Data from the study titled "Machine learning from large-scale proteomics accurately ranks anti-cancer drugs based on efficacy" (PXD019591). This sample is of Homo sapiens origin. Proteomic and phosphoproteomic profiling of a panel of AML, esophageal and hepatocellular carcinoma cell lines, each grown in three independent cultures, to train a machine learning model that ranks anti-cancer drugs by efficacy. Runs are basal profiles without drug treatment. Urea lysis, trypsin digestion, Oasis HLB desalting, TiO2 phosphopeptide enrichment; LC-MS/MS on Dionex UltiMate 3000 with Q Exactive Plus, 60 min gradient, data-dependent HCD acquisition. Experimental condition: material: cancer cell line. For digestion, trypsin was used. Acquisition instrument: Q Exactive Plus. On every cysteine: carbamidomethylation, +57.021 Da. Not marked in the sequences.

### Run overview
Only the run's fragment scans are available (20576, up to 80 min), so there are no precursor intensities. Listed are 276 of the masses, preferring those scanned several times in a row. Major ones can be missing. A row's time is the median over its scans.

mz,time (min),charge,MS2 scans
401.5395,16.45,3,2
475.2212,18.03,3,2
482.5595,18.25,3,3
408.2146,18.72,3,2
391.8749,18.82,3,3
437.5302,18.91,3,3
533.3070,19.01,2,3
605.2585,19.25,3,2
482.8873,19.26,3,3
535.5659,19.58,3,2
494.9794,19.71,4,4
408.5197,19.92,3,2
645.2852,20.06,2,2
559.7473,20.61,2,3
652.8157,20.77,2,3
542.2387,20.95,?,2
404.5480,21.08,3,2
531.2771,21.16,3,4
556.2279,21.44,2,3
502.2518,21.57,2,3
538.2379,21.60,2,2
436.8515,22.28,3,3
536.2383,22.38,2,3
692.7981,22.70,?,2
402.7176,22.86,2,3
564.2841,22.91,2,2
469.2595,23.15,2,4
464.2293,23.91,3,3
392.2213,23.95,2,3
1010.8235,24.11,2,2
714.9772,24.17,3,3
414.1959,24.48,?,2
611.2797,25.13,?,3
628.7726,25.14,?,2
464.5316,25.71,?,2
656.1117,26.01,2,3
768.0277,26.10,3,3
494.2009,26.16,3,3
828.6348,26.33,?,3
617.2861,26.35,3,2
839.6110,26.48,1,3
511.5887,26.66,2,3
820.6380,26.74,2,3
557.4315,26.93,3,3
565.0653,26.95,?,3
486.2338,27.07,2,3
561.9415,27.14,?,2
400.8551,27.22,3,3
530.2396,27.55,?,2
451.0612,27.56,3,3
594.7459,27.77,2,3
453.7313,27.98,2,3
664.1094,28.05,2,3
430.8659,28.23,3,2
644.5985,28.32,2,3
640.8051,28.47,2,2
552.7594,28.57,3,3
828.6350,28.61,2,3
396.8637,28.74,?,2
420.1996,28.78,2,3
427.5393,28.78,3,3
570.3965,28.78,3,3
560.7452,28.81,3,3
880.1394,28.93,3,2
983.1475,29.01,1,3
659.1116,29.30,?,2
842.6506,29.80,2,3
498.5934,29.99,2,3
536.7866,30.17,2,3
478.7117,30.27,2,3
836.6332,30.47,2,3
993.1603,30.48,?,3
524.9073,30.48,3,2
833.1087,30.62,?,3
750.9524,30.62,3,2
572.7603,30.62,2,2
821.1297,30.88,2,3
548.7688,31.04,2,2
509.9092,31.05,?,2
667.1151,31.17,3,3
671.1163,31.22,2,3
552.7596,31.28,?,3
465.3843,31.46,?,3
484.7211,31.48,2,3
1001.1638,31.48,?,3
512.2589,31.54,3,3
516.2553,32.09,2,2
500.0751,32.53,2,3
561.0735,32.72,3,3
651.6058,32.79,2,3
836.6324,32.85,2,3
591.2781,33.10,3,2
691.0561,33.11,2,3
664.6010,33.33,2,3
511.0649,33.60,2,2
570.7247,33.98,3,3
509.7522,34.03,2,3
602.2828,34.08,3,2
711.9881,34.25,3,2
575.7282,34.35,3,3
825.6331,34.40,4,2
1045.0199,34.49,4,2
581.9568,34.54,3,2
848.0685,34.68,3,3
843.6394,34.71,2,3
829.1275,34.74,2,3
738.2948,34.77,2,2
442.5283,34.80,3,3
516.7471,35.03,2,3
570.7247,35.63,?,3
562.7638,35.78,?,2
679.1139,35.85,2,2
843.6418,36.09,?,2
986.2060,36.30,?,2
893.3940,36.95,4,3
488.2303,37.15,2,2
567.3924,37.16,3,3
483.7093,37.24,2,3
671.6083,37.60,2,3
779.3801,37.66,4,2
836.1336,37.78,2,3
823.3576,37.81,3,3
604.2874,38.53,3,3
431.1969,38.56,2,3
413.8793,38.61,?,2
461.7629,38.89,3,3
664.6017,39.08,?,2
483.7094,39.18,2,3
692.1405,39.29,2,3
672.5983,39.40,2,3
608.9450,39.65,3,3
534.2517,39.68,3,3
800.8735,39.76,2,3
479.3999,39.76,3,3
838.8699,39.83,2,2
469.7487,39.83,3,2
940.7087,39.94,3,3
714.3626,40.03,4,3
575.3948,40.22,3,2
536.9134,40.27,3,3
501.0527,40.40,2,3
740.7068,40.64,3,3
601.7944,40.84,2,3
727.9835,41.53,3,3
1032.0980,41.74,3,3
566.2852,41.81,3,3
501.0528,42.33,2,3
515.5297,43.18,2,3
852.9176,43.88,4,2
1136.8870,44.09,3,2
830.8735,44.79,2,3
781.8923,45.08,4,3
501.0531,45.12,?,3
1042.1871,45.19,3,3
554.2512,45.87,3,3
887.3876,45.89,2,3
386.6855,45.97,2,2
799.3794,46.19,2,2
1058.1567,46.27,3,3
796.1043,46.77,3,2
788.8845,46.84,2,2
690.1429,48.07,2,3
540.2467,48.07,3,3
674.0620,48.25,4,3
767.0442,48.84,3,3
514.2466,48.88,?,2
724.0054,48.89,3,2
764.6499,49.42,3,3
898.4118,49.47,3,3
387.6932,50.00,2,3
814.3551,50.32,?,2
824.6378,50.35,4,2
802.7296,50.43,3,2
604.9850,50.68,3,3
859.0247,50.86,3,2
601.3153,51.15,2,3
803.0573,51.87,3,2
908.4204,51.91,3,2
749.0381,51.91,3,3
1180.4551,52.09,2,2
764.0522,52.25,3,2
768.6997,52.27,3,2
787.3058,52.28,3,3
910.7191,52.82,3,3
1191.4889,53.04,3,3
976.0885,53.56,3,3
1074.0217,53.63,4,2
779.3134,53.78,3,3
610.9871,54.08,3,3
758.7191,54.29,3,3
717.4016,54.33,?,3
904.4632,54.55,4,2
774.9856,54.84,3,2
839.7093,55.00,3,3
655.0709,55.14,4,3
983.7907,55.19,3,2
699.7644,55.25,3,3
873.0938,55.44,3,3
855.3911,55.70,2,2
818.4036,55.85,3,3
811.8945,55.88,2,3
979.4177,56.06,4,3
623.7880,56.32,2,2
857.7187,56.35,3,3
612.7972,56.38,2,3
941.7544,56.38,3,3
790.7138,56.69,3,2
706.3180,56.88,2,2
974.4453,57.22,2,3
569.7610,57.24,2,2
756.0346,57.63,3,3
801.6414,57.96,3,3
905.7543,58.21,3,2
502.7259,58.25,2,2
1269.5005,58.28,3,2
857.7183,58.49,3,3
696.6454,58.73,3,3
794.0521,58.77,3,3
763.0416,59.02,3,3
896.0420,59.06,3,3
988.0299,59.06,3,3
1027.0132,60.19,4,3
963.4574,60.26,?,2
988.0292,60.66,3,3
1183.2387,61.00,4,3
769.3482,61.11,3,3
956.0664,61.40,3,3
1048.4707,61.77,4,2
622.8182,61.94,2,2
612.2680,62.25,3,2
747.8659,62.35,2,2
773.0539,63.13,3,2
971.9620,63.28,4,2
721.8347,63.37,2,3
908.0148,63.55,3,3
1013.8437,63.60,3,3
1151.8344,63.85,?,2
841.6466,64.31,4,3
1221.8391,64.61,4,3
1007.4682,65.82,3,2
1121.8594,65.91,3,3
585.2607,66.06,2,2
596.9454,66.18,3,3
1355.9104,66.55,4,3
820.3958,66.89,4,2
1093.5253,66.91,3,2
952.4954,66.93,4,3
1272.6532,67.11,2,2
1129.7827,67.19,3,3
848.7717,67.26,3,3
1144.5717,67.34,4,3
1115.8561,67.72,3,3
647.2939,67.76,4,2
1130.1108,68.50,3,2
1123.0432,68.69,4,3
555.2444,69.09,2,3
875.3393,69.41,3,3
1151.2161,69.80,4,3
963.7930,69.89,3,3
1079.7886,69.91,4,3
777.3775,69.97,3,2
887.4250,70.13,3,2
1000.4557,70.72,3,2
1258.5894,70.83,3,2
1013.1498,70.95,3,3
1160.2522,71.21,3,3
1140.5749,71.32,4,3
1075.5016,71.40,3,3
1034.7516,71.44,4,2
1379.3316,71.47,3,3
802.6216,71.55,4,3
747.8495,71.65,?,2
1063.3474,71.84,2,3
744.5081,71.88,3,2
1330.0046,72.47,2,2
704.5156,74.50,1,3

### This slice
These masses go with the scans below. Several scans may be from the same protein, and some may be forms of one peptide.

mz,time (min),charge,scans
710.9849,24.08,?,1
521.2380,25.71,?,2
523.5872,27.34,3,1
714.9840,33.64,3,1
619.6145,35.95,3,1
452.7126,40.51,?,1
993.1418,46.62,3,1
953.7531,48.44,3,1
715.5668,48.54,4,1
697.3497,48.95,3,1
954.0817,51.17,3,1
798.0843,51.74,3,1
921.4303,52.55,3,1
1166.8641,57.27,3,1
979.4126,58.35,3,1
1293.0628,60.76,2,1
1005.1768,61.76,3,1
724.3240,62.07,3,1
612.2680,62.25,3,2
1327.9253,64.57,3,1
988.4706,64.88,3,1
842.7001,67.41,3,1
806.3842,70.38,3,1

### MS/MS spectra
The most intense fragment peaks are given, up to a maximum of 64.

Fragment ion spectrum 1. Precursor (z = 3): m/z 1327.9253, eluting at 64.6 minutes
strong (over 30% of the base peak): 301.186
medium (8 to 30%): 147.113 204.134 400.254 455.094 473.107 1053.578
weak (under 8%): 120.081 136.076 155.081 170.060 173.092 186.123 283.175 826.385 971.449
Matches:
1) TAGEDTGVIYPSVEDSQEVCTTSFSTS(+79.97)PPSQLMVPGK 30%
2) TAGEDTGVIYPSVEDSQEVCTTSFS(+79.97)TSPPSQLMVPGK 5%
The site of the modification is ambiguous.
Source protein: Isoform 2 of Autophagy-related protein 13 (ATG13, O75143-2) (or a close relative), if the peptide is right
Ion assignments for the first candidate: 147.113 y(1); 204.134 y(2); 301.186 y(3); 400.254 y(4); 1053.578 y(10); 173.092 b(2); 186.123 y(2)-H2O; 283.175 y(3)-H2O; 155.081 b(2)-H2O; 826.385 b(9)-H2O; 120.081 imm. F; 136.076 imm. Y

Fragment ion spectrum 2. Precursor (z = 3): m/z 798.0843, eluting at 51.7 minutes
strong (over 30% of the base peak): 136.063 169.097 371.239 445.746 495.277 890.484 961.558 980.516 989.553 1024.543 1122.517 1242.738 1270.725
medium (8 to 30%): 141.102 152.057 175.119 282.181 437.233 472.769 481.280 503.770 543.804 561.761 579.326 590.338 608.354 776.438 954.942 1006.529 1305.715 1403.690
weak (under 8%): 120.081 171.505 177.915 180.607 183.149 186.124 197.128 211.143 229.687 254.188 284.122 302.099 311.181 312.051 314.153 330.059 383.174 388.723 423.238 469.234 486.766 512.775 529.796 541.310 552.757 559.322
Matches:
1) PGRPLSPANVPALPGET(+79.97)VTSPVR 55%
2) PGRPLSPANVPALPGETVTS(+79.97)PVR 35%
3) PGRPLSPANVPALPGETVT(+79.97)SPVR 5%
The site of the modification is ambiguous.
Source protein: MICAL-like protein 2 (MICALL2, Q8IY33)
Ion assignments for the first candidate: 175.119 y(1); 371.239 y(3); 186.124 y(3)^2; 559.322 y(5); 1122.517 y(10); 561.761 y(10)^2; 1403.690 y(13); 311.181 b(3); 608.354 b(6); 776.438 b(8); 388.723 b(8)^2; 890.484 b(9); 445.746 b(9)^2; 989.553 b(10); 495.277 b(10)^2; 543.804 b(11)^2; 579.326 b(12)^2; 1270.725 b(13); 541.310 y(5)-H2O; 1024.543 y(10)-H3PO4; 512.775 y(10)-H3PO4^2; 552.757 y(10)-H2O^2; 1305.715 y(13)-H3PO4; 590.338 b(6)-H2O; 437.233 b(9)-NH3^2; 486.766 b(10)-NH3^2; 961.558 a(10); 1242.738 a(13); 141.102 int(PA-CO); 169.097 int(PA); 183.149 int(PL-CO); 197.128 int(VP); 211.143 int(PL); 282.181 int(PAL); 284.122 int(PGE)

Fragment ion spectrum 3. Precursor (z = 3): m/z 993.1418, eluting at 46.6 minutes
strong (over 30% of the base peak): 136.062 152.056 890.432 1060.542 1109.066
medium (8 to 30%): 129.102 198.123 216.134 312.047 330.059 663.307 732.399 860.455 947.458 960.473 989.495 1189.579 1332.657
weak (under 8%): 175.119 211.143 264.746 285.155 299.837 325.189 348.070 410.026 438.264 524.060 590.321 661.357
Matches:
1) SKSYNT(+79.97)PLLNPVQEHEAEGAAAGGTSIR 50%
2) SKS(+79.97)YNTPLLNPVQEHEAEGAAAGGTSIR 35%
The site of the modification is ambiguous.
Source protein: Proline-rich protein 5 (PRR5, P85299)
Ion assignments for the first candidate: 175.119 y(1); 590.321 y(6); 661.357 y(7); 732.399 y(8); 860.455 y(10); 989.495 y(11); 1060.542 y(12); 1189.579 y(13); 890.432 y(18)^2; 947.458 y(19)^2; 1109.066 y(22)^2; 216.134 b(2); 1332.657 y(26)-H3PO4^2; 198.123 b(2)-H2O; 285.155 b(3)-H2O; 663.307 b(6)-H3PO4; 960.473 precursor-H3PO4^3; 211.143 int(PL); 325.189 int(LNP)

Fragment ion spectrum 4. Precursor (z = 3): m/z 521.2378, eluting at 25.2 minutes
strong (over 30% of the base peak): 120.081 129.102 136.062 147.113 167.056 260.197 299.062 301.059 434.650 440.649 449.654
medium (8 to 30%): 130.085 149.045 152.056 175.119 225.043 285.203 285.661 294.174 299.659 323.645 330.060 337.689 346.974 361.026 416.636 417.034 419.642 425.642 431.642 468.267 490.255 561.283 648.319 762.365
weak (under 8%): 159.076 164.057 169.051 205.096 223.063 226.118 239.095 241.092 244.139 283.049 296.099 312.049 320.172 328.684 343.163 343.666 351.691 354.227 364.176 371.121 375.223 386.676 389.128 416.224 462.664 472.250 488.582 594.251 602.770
Matches:
1) RKS(+79.97)NFSNSADDIK 85%
2) RKSNFS(+79.97)NSADDIK 10%
The site of the modification is ambiguous.
Source protein: Chromobox protein homolog 5 (CBX5, P45973)
Ion assignments for the first candidate: 147.113 y(1); 260.197 y(2); 375.223 y(3); 490.255 y(4); 561.283 y(5); 648.319 y(6); 762.365 y(7); 285.203 b(2); 594.251 b(10)^2; 129.102 y(1)-H2O; 130.085 y(1)-NH3; 354.227 b(3)-H3PO4; 468.267 b(4)-H3PO4; 351.691 b(6)-H3PO4^2; 602.770 b(11)-H3PO4^2; 488.582 precursor-H3PO4^3; 389.128 int(SADD); 120.081 imm. F

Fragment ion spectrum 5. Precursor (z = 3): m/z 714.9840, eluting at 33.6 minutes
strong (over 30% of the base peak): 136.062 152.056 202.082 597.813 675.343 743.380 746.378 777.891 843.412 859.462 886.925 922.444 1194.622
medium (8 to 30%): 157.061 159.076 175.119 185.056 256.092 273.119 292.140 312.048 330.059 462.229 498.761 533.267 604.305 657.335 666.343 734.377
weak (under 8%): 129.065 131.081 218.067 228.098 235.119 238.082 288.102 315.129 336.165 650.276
Matches:
1) NSASMS(+79.97)PGHPTHLAAAASAER 99%
Source protein: Nuclear receptor corepressor 1 (NCOR1, O75376)
Ion assignments: 175.119 y(1); 462.229 y(4); 533.267 y(5); 604.305 y(6); 675.343 y(7); 746.378 y(8); 859.462 y(9); 498.761 y(10)^2; 1194.622 y(12); 597.813 y(12)^2; 666.343 y(13)^2; 743.380 y(15)^2; 202.082 b(2); 273.119 b(3); 657.335 y(7)-H2O; 734.377 y(15)-H2O^2; 777.891 y(16)-H3PO4^2; 843.412 y(17)-H3PO4^2; 886.925 y(18)-H3PO4^2; 922.444 y(19)-H3PO4^2; 185.056 b(2)-NH3; 256.092 b(3)-NH3; 131.081 int(SA-CO); 159.076 int(SA); 235.119 int(HP); 292.140 int(PGH); 336.165 int(HPT)

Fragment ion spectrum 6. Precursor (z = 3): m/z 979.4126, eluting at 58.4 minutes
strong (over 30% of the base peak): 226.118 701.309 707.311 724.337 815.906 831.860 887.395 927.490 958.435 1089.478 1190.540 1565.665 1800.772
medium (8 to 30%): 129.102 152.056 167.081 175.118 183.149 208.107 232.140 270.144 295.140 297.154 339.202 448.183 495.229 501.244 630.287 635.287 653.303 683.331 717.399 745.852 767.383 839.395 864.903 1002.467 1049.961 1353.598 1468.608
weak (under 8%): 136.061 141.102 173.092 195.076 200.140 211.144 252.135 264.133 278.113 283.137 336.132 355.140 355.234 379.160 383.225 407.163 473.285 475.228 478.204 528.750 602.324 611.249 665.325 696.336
Matches:
1) QSHAASAAPQASS(+79.97)PPDYTMAWAEYYR 75%
2) QSHAASAAPQAS(+79.97)SPPDYTMAWAEYYR 25%
The site of the modification is ambiguous.
Source protein: Far upstream element-binding protein 3 (FUBP3, Q96I24)
Ion assignments for the first candidate: 175.118 y(1); 501.244 y(3); 630.287 y(4); 887.395 y(6); 958.435 y(7); 1089.478 y(8); 1190.540 y(9); 1353.598 y(10); 1565.665 y(12); 831.860 y(13)^2; 495.229 b(5); 653.303 b(7); 724.337 b(8); 475.228 b(10)^2; 1468.608 b(15); 336.132 b(3)-NH3; 407.163 b(4)-NH3; 478.204 b(5)-NH3; 635.287 b(7)-H2O; 707.311 b(8)-NH3; 1002.467 b(11)-H2O; 696.336 a(8); 226.118 int(PQ); 297.154 int(APQ)

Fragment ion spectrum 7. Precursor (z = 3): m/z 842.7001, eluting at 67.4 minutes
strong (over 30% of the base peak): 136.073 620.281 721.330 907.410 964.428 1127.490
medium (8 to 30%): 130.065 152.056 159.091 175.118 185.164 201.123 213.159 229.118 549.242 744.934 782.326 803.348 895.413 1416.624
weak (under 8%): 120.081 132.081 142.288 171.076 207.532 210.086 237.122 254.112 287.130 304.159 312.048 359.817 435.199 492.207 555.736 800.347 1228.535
Matches:
1) LVTS(+79.97)PCCIVTSTYGWTANMER 85%
2) LVT(+79.97)SPCCIVTSTYGWTANMER 15%
The site of the modification is ambiguous.
Source protein: Heat shock protein HSP 90-alpha (HSP90AA1, P07900)
Ion assignments for the first candidate: 175.118 y(1); 304.159 y(2); 435.199 y(3); 549.242 y(4); 620.281 y(5); 721.330 y(6); 907.410 y(7); 964.428 y(8); 1127.490 y(9); 1228.535 y(10); 1416.624 y(12); 213.159 b(2); 287.130 y(2)-NH3; 555.736 y(9)-NH3^2; 800.347 b(7)-H3PO4; 185.164 a(2); 201.123 int(VT); 159.091 imm. W

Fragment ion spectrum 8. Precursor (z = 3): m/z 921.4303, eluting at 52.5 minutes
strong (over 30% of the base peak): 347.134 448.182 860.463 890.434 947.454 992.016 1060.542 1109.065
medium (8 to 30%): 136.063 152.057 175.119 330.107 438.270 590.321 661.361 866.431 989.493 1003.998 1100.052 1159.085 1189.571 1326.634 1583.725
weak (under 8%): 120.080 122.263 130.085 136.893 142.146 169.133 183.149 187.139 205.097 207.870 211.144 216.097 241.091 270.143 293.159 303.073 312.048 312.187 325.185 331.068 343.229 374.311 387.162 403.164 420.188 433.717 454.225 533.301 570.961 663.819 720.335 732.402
Matches:
1) S(+79.97)YNTPLLNPVQEHEAEGAAAGGTSIR 95%
Source protein: Proline-rich protein 5 (PRR5, P85299)
Ion assignments: 175.119 y(1); 533.301 y(5); 590.321 y(6); 661.361 y(7); 732.402 y(8); 860.463 y(10); 989.493 y(11); 1060.542 y(12); 1189.571 y(13); 1326.634 y(14); 663.819 y(14)^2; 1583.725 y(16); 890.434 y(18)^2; 947.454 y(19)^2; 1003.998 y(20)^2; 1109.065 y(22)^2; 331.068 b(2); 1100.052 y(22)-H2O^2; 347.134 b(3)-H3PO4; 448.182 b(4)-H3PO4; 303.073 a(2); 183.149 int(PL-CO); 211.144 int(PL); 216.097 int(NT); 325.185 int(LNP); 438.270 int(PLLN); 454.225 int(PVQE)

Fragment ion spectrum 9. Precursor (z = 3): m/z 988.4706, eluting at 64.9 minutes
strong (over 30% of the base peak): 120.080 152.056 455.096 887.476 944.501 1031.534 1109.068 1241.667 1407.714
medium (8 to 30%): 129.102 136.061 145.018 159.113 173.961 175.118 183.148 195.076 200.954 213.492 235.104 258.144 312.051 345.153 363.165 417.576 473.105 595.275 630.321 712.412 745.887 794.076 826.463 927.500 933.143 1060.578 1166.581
Matches:
1) ASFGATGGPPAHLLT(+79.97)PS(+79.97)PLSGPGGSSLLEK 45%
2) AS(+79.97)FGATGGPPAHLLTPS(+79.97)PLSGPGGSSLLEK 5%
The site of the modification is ambiguous.
Source protein: Histone-lysine N-methyltransferase 2D (KMT2D, O14686), if the peptide is right
Ion assignments for the first candidate: 887.476 y(9); 944.501 y(10); 1031.534 y(11); 1241.667 y(13); 363.165 b(4); 129.102 y(1)-H2O; 258.144 y(2)-H2O; 1109.068 y(22)-H3PO4^2; 345.153 b(4)-H2O; 630.321 b(14)-H2O^2; 235.104 int(SF); 120.080 imm. F

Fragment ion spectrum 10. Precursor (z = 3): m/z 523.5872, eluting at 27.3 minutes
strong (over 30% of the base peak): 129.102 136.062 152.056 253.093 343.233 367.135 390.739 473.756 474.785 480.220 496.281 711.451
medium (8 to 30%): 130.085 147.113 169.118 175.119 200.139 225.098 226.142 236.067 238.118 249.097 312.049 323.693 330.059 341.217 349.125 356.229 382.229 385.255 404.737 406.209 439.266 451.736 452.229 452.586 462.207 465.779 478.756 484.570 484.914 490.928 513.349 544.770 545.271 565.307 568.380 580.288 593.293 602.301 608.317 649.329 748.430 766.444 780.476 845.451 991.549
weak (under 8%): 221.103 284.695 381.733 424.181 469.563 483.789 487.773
Matches:
1) DHNIPQES(+79.97)PKPVK 99%
Source protein: Isoform 2 of Myosin-10 (MYH10, P35580-2) (or a close relative)
Ion assignments: 147.113 y(1); 343.233 y(3); 568.380 y(5); 284.695 y(5)^2; 545.271 y(9)^2; 253.093 b(2); 367.135 b(3); 480.220 b(4); 129.102 y(1)-H2O; 130.085 y(1)-NH3; 766.444 y(7)-H3PO4; 991.549 y(9)-H3PO4; 496.281 y(9)-H3PO4^2; 593.293 y(10)-NH3^2; 349.125 b(3)-H2O; 462.207 b(4)-H2O; 225.098 a(2); 490.928 precursor-H3PO4^3

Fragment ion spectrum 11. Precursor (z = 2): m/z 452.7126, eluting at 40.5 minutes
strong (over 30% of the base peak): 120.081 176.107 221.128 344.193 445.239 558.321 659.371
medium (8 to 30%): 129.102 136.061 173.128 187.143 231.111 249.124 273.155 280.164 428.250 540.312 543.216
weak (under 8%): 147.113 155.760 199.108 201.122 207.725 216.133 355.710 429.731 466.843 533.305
Matches:
1) FTITAGS(+79.97)K 98%
Source protein: Fatty acid-binding protein, liver (FABP1, P07148)
Ion assignments: 147.113 y(1); 543.216 y(5); 249.124 b(2); 129.102 y(1)-H2O; 216.133 y(2)-H3PO4; 273.155 y(3)-H3PO4; 558.321 y(6)-H3PO4; 659.371 y(7)-H3PO4; 231.111 b(2)-H2O; 344.193 b(3)-H2O; 445.239 b(4)-H2O; 221.128 a(2); 120.081 imm. F

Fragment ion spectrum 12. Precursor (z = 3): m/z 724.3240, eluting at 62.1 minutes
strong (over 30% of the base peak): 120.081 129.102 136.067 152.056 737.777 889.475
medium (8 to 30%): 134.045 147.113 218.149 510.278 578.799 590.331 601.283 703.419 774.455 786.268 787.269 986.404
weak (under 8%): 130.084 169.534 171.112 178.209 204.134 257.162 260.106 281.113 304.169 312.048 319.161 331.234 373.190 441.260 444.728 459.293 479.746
Matches:
1) GAGVRS(+79.97)PPDS(+79.97)PTDALMQLAK 98%
Source protein: Isoform 2 of Talin-1 (TLN1, Q9Y490-2)
Ion assignments: 147.113 y(1); 218.149 y(2); 331.234 y(3); 459.293 y(4); 590.331 y(5); 703.419 y(6); 774.455 y(7); 889.475 y(8); 441.260 b(5); 129.102 y(1)-H2O; 130.084 y(1)-NH3; 578.799 y(11)-H3PO4^2; 510.278 b(6)-H3PO4; 304.169 b(7)-H3PO4^2; 986.404 b(10)-H3PO4; 373.190 int(LMQ)

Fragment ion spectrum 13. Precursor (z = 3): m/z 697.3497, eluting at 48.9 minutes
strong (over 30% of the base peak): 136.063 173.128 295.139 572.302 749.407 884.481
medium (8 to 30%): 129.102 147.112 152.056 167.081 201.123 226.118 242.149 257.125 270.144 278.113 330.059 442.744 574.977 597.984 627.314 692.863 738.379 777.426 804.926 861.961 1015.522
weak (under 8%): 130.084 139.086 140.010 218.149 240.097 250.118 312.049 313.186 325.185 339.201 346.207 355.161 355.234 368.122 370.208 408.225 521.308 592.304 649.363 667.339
Matches:
1) SLS(+79.97)PQLLQQMPSKPEGAAK 95%
Source protein: SH3 and multiple ankyrin repeat domains protein 2 (SHANK2, Q9UPX8)
Ion assignments: 147.112 y(1); 218.149 y(2); 346.207 y(4); 572.302 y(6); 884.481 y(9); 442.744 y(9)^2; 1015.522 y(10); 692.863 y(13)^2; 749.407 y(14)^2; 861.961 y(16)^2; 574.977 y(16)^3; 201.123 b(2); 368.122 b(3); 129.102 y(1)-H2O; 130.084 y(1)-NH3; 627.314 y(12)-H2O^2; 804.926 y(15)-NH3^2; 270.144 b(3)-H3PO4; 173.128 a(2); 226.118 int(PQ); 242.149 int(QL); 257.125 int(QQ); 313.186 int(PSK); 339.201 int(PQL); 355.161 int(PEGA); 355.234 int(QLL); 370.208 int(LQQ)

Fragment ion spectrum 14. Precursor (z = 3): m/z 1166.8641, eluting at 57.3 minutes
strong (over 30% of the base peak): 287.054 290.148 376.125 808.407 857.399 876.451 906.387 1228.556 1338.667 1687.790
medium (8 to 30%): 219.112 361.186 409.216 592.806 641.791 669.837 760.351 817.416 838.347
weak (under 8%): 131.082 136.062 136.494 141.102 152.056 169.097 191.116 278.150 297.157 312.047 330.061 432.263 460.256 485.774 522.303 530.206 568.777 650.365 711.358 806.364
Matches:
1) AFAAVPTSHPPEDAPAQPPT(+79.97)PGPAAS(+79.97)PEQLSFR 90%
Source protein: Protein scribble homolog (SCRIB, Q14160)
Ion assignments: 409.216 y(3); 522.303 y(4); 650.365 y(5); 876.451 y(7); 641.791 y(11)^2; 906.387 y(16)^2; 219.112 b(2); 290.148 b(3); 361.186 b(4); 460.256 b(5); 1687.790 b(17); 1228.556 b(25)^2; 592.806 y(11)-H3PO4^2; 1338.667 y(13)-H3PO4; 669.837 y(13)-H3PO4^2; 760.351 y(14)-H3PO4^2; 857.399 y(16)-H3PO4^2; 191.116 a(2); 141.102 int(AP-CO); 169.097 int(AP); 297.157 int(PAQ); 376.125 int(PPT(+79.97))

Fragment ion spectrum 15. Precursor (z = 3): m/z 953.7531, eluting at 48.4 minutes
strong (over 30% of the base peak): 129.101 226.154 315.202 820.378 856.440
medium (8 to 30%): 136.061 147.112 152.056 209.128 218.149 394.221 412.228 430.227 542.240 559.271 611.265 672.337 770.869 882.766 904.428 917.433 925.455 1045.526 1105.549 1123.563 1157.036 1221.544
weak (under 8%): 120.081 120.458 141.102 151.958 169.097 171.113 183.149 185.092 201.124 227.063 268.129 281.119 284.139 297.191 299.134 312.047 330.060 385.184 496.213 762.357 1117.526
Matches:
1) KPWTCFPKPSNS(+79.97)QPTS(+79.97)PSLEDPAK 60%
2) KPWTCFPKPS(+79.97)NSQPTS(+79.97)PSLEDPAK 40%
The site of the modification is ambiguous.
Source protein: Cingulin-like protein 1 (CGNL1, Q0VF96)
Ion assignments for the first candidate: 147.112 y(1); 218.149 y(2); 315.202 y(3); 430.227 y(4); 559.271 y(5); 856.440 y(8); 1221.544 y(11); 226.154 b(2); 412.228 b(3); 820.378 b(6); 917.433 b(7); 1045.526 b(8); 129.101 y(1)-H2O; 201.124 y(2)-NH3; 297.191 y(3)-H2O; 542.240 y(5)-NH3; 925.455 y(9)-H3PO4; 1123.563 y(11)-H3PO4; 209.128 b(2)-NH3; 394.221 b(3)-H2O; 770.869 b(13)-H3PO4^2; 141.102 int(PA-CO); 169.097 int(PA); 185.092 int(PS); 284.139 int(PW); 299.134 int(PSN); 385.184 int(PWT); 120.081 imm. F

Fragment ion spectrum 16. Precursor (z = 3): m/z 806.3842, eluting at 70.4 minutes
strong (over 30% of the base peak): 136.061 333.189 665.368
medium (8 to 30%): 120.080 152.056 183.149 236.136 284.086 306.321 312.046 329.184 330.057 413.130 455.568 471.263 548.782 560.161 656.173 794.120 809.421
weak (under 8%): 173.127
Matches:
1) LSLS(+79.97)PISLAESWEDGSPPPQAR 35%
2) LSLSPISLAES(+79.97)WEDGSPPPQAR 10%
3) LS(+79.97)LSPISLAESWEDGSPPPQAR 5%
4) LSLSPIS(+79.97)LAESWEDGSPPPQAR 5%
The site of the modification is ambiguous.
Source protein: Uncharacterized protein C1orf226 (C1orf226, A1L170), if the peptide is right
Ion assignments for the first candidate: 471.263 y(4); 236.136 y(4)^2; 665.368 y(6); 333.189 y(6)^2; 809.421 y(8); 173.127 a(2)

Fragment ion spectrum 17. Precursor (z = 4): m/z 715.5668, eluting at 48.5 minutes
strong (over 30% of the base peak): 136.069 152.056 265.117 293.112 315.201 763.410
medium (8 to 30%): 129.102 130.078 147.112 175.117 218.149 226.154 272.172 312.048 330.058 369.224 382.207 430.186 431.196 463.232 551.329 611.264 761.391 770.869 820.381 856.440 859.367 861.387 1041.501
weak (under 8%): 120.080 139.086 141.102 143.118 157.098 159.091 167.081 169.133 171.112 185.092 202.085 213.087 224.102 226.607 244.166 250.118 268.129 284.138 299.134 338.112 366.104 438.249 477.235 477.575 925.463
Matches:
1) KPWTCFPKPS(+79.97)NSQPTS(+79.97)PSLEDPAK 45%
2) KPWTCFPKPSNS(+79.97)QPTS(+79.97)PSLEDPAK 40%
The site of the modification is ambiguous.
Source protein: Cingulin-like protein 1 (CGNL1, Q0VF96)
Ion assignments for the first candidate: 147.112 y(1); 218.149 y(2); 315.201 y(3); 856.440 y(8); 226.154 b(2); 820.381 b(6); 129.102 y(1)-H2O; 925.463 y(9)-H3PO4; 463.232 y(9)-H3PO4^2; 770.869 b(13)-H3PO4^2; 366.104 int(PTS(+79.97)); 120.080 imm. F; 159.091 imm. W

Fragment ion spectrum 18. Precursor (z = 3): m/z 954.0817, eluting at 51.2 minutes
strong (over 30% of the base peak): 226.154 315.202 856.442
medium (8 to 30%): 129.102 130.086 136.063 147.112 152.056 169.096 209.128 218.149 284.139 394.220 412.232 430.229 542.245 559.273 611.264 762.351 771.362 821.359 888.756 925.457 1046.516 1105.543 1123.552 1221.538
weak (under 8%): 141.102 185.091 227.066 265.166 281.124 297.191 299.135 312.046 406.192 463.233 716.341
Matches:
1) KPWT(+79.97)CFPKPSN(+0.98)SQPT(+79.97)SPSLEDPAK 25%
2) KPWTCFPKPSNS(+79.97)QPTS(+79.97)PSLEDPAK as its M+1 isotope 20%
3) KPWTCFPKPS(+79.97)NSQPTS(+79.97)PSLEDPAK as its M+1 isotope 15%
4) KPWT(+79.97)CFPKPSNSQPTS(+79.97)PSLEDPAK as its M+1 isotope 10%
Source protein: Cingulin-like protein 1 (CGNL1, Q0VF96), if the peptide is right
Ion assignments for the first candidate: 147.112 y(1); 218.149 y(2); 315.202 y(3); 430.229 y(4); 559.273 y(5); 856.442 y(8); 1221.538 y(11); 226.154 b(2); 412.232 b(3); 129.102 y(1)-H2O; 130.086 y(1)-NH3; 297.191 y(3)-H2O; 542.245 y(5)-NH3; 925.457 y(9)-H2O; 463.233 y(9)-H2O^2; 1123.552 y(11)-H3PO4; 209.128 b(2)-NH3; 394.220 b(3)-H2O; 771.362 b(13)-H3PO4^2; 141.102 int(PA-CO); 169.096 int(PA); 185.091 int(PS); 284.139 int(PW)

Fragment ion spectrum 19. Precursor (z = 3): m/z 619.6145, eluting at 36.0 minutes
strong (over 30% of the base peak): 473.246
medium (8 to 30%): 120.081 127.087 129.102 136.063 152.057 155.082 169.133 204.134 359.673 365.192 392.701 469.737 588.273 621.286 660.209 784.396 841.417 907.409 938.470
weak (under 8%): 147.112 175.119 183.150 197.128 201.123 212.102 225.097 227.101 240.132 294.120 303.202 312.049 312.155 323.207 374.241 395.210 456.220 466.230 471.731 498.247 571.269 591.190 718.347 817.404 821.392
Matches:
1) SHS(+79.97)QASLAGPGPVDPSNR 90%
2) S(+79.97)HSQASLAGPGPVDPSNR 5%
The site of the modification is ambiguous.
Source protein: Cingulin (CGN, Q9P2M7)
Ion assignments for the first candidate: 175.119 y(1); 473.246 y(4); 588.273 y(5); 784.396 y(7); 392.701 y(7)^2; 841.417 y(8); 938.470 y(9); 469.737 y(9)^2; 498.247 y(10)^2; 225.097 b(2); 591.190 b(5); 456.220 y(4)-NH3; 294.120 b(3)-H3PO4; 660.209 b(6)-H2O; 821.392 b(9)-H3PO4; 127.087 int(GP-CO); 155.082 int(GP); 169.133 int(PV-CO); 197.128 int(PV); 201.123 int(SL); 212.102 int(GPG); 312.155 int(PVD); 466.230 int(PGPVD)

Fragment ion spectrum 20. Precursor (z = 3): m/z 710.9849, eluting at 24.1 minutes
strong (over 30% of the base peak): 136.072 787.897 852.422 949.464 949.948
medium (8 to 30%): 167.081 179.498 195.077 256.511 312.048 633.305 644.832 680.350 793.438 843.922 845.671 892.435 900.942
Matches:
1) YS(+79.97)PESQAQSVHHQRPGSR 50%
2) Y(+79.97)SPESQAQSVHHQRPGSR 40%
The site of the modification is ambiguous.
Source protein: Nuclear receptor corepressor 1 (NCOR1, O75376)
Ion assignments for the first candidate: 644.832 y(11)^2; 680.350 y(12)^2; 787.897 y(14)^2; 852.422 y(15)^2; 900.942 y(16)^2; 892.435 y(16)-NH3^2

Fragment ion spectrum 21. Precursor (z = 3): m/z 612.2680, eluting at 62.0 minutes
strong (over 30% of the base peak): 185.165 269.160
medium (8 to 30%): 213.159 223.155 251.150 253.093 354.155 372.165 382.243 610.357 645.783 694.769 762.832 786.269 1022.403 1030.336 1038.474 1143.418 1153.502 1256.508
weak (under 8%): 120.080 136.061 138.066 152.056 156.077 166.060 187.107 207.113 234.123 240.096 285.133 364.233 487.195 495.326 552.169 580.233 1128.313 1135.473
Matches:
1) LVSFHDDS(+79.97)DEDLLHI 99%
Source protein: Cation-independent mannose-6-phosphate receptor (IGF2R, P11717)
Ion assignments: 269.160 y(2); 382.243 y(3); 495.326 y(4); 610.357 y(5); 694.769 y(11)^2; 213.159 b(2); 251.150 y(2)-H2O; 364.233 y(3)-H2O; 1038.474 y(9)-H3PO4; 1153.502 y(10)-H3PO4; 645.783 y(11)-H3PO4^2; 762.832 y(13)-H3PO4^2; 185.165 a(2); 187.107 int(VS); 253.093 int(HD); 285.133 int(FH); 354.155 int(SFH-H2O); 372.165 int(SFH); 487.195 int(SFHD); 120.080 imm. F

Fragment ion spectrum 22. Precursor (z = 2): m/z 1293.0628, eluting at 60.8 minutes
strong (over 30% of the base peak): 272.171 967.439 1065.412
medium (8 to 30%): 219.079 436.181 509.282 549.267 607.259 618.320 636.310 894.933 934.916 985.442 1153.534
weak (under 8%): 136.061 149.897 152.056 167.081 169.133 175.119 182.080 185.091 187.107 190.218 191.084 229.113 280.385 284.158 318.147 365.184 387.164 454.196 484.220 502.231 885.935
Matches:
1) SMVS(+79.97)PVPSPTGTISVPNSCPAS(+79.97)PR 60%
2) SMVSPVPS(+79.97)PTGTISVPNSCPAS(+79.97)PR 20%
The site of the modification is ambiguous.
Source protein: Forkhead box protein K1 (FOXK1, P85037), if the peptide is right
Ion assignments for the first candidate: 175.119 y(1); 272.171 y(2); 607.259 y(5); 1065.412 y(9); 219.079 b(2); 318.147 b(3); 509.282 y(5)-H3PO4; 967.439 y(9)-H3PO4; 1153.534 y(11)-H3PO4; 387.164 b(4)-H3PO4; 484.220 b(5)-H3PO4; 191.084 a(2); 167.081 int(PS-H2O); 185.091 int(PS); 187.107 int(SV); 284.158 int(VPS)

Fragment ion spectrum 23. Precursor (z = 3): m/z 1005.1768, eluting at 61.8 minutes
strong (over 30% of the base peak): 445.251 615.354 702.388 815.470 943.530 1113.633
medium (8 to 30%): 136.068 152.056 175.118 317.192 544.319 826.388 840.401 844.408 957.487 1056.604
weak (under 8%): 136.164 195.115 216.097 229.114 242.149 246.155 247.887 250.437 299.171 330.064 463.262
Matches:
1) VQ(+0.98)NTSLEAIVQNASSDNQGIQLSAVQAAR 60%
2) VQN(+0.98)TSLEAIVQNASSDNQGIQLSAVQAAR 35%
The site of the modification is ambiguous.
Source protein: Importin subunit alpha-3 (KPNA4, O00629)
Ion assignments for the first candidate: 175.118 y(1); 246.155 y(2); 317.192 y(3); 445.251 y(4); 544.319 y(5); 615.354 y(6); 702.388 y(7); 815.470 y(8); 943.530 y(9); 1056.604 y(10); 1113.633 y(11); 844.408 b(8); 957.487 b(9); 463.262 y(9)-H2O^2; 826.388 b(8)-H2O; 216.097 int(NT); 242.149 int(IQ); 299.171 int(QGI)

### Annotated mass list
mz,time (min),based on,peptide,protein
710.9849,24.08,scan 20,YS(+79.97)PESQAQSVHHQRPGSR (site uncertain),NCOR1
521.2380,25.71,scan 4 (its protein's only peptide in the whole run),RKS(+79.97)NFSNSADDIK (site uncertain),CBX5 (rests on one peptide)
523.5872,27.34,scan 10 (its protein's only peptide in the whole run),DHNIPQES(+79.97)PKPVK,MYH10 (or a close relative) (rests on one peptide)
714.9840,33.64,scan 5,NSASMS(+79.97)PGHPTHLAAAASAER,NCOR1
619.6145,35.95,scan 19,SHS(+79.97)QASLAGPGPVDPSNR (site uncertain),CGN
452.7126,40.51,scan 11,FTITAGS(+79.97)K,FABP1
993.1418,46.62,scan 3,SKSYNT(+79.97)PLLNPVQEHEAEGAAAGGTSIR (site uncertain),PRR5
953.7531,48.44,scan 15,KPWTCFPKPSNS(+79.97)QPTS(+79.97)PSLEDPAK (site uncertain),CGNL1
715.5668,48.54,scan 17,KPWTCFPKPS(+79.97)NSQPTS(+79.97)PSLEDPAK (site uncertain),CGNL1
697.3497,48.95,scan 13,SLS(+79.97)PQLLQQMPSKPEGAAK,SHANK2
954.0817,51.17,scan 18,KPWT(+79.97)CFPKPSN(+0.98)SQPT(+79.97)SPSLEDPAK (only a guess),"CGNL1, if the peptide is right"
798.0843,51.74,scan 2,PGRPLSPANVPALPGET(+79.97)VTSPVR (site uncertain),MICALL2
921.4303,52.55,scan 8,S(+79.97)YNTPLLNPVQEHEAEGAAAGGTSIR,PRR5
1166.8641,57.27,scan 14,AFAAVPTSHPPEDAPAQPPT(+79.97)PGPAAS(+79.97)PEQLSFR,SCRIB
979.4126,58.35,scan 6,QSHAASAAPQASS(+79.97)PPDYTMAWAEYYR (site uncertain),FUBP3
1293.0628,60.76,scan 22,SMVS(+79.97)PVPSPTGTISVPNSCPAS(+79.97)PR (uncertain),"FOXK1, if the peptide is right"
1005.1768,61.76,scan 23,VQ(+0.98)NTSLEAIVQNASSDNQGIQLSAVQAAR (site uncertain),KPNA4
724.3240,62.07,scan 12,GAGVRS(+79.97)PPDS(+79.97)PTDALMQLAK,TLN1
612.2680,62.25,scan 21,LVSFHDDS(+79.97)DEDLLHI,IGF2R
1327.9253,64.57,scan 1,TAGEDTGVIYPSVEDSQEVCTTSFSTS(+79.97)PPSQLMVPGK (only a guess),"ATG13 (or a close relative), if the peptide is right"
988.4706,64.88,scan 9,ASFGATGGPPAHLLT(+79.97)PS(+79.97)PLSGPGGSSLLEK (only a guess),"KMT2D, if the peptide is right"
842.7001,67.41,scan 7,LVTS(+79.97)PCCIVTSTYGWTANMER (site uncertain),HSP90AA1
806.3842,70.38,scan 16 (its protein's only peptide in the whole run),LSLS(+79.97)PISLAESWEDGSPPPQAR (only a guess),"C1orf226, if the peptide is right (rests on one peptide)"

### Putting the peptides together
- Scans 3 and 8: 2 peptides of Proline-rich protein 5 (PRR5, P85299). These scans cover residues 252-279 of its 388 residues.
- Scans 5 and 20: 2 peptides of Nuclear receptor corepressor 1 (NCOR1, O75376). These scans cover residues 1694-1714 and 2101-2118 of its 2440 residues.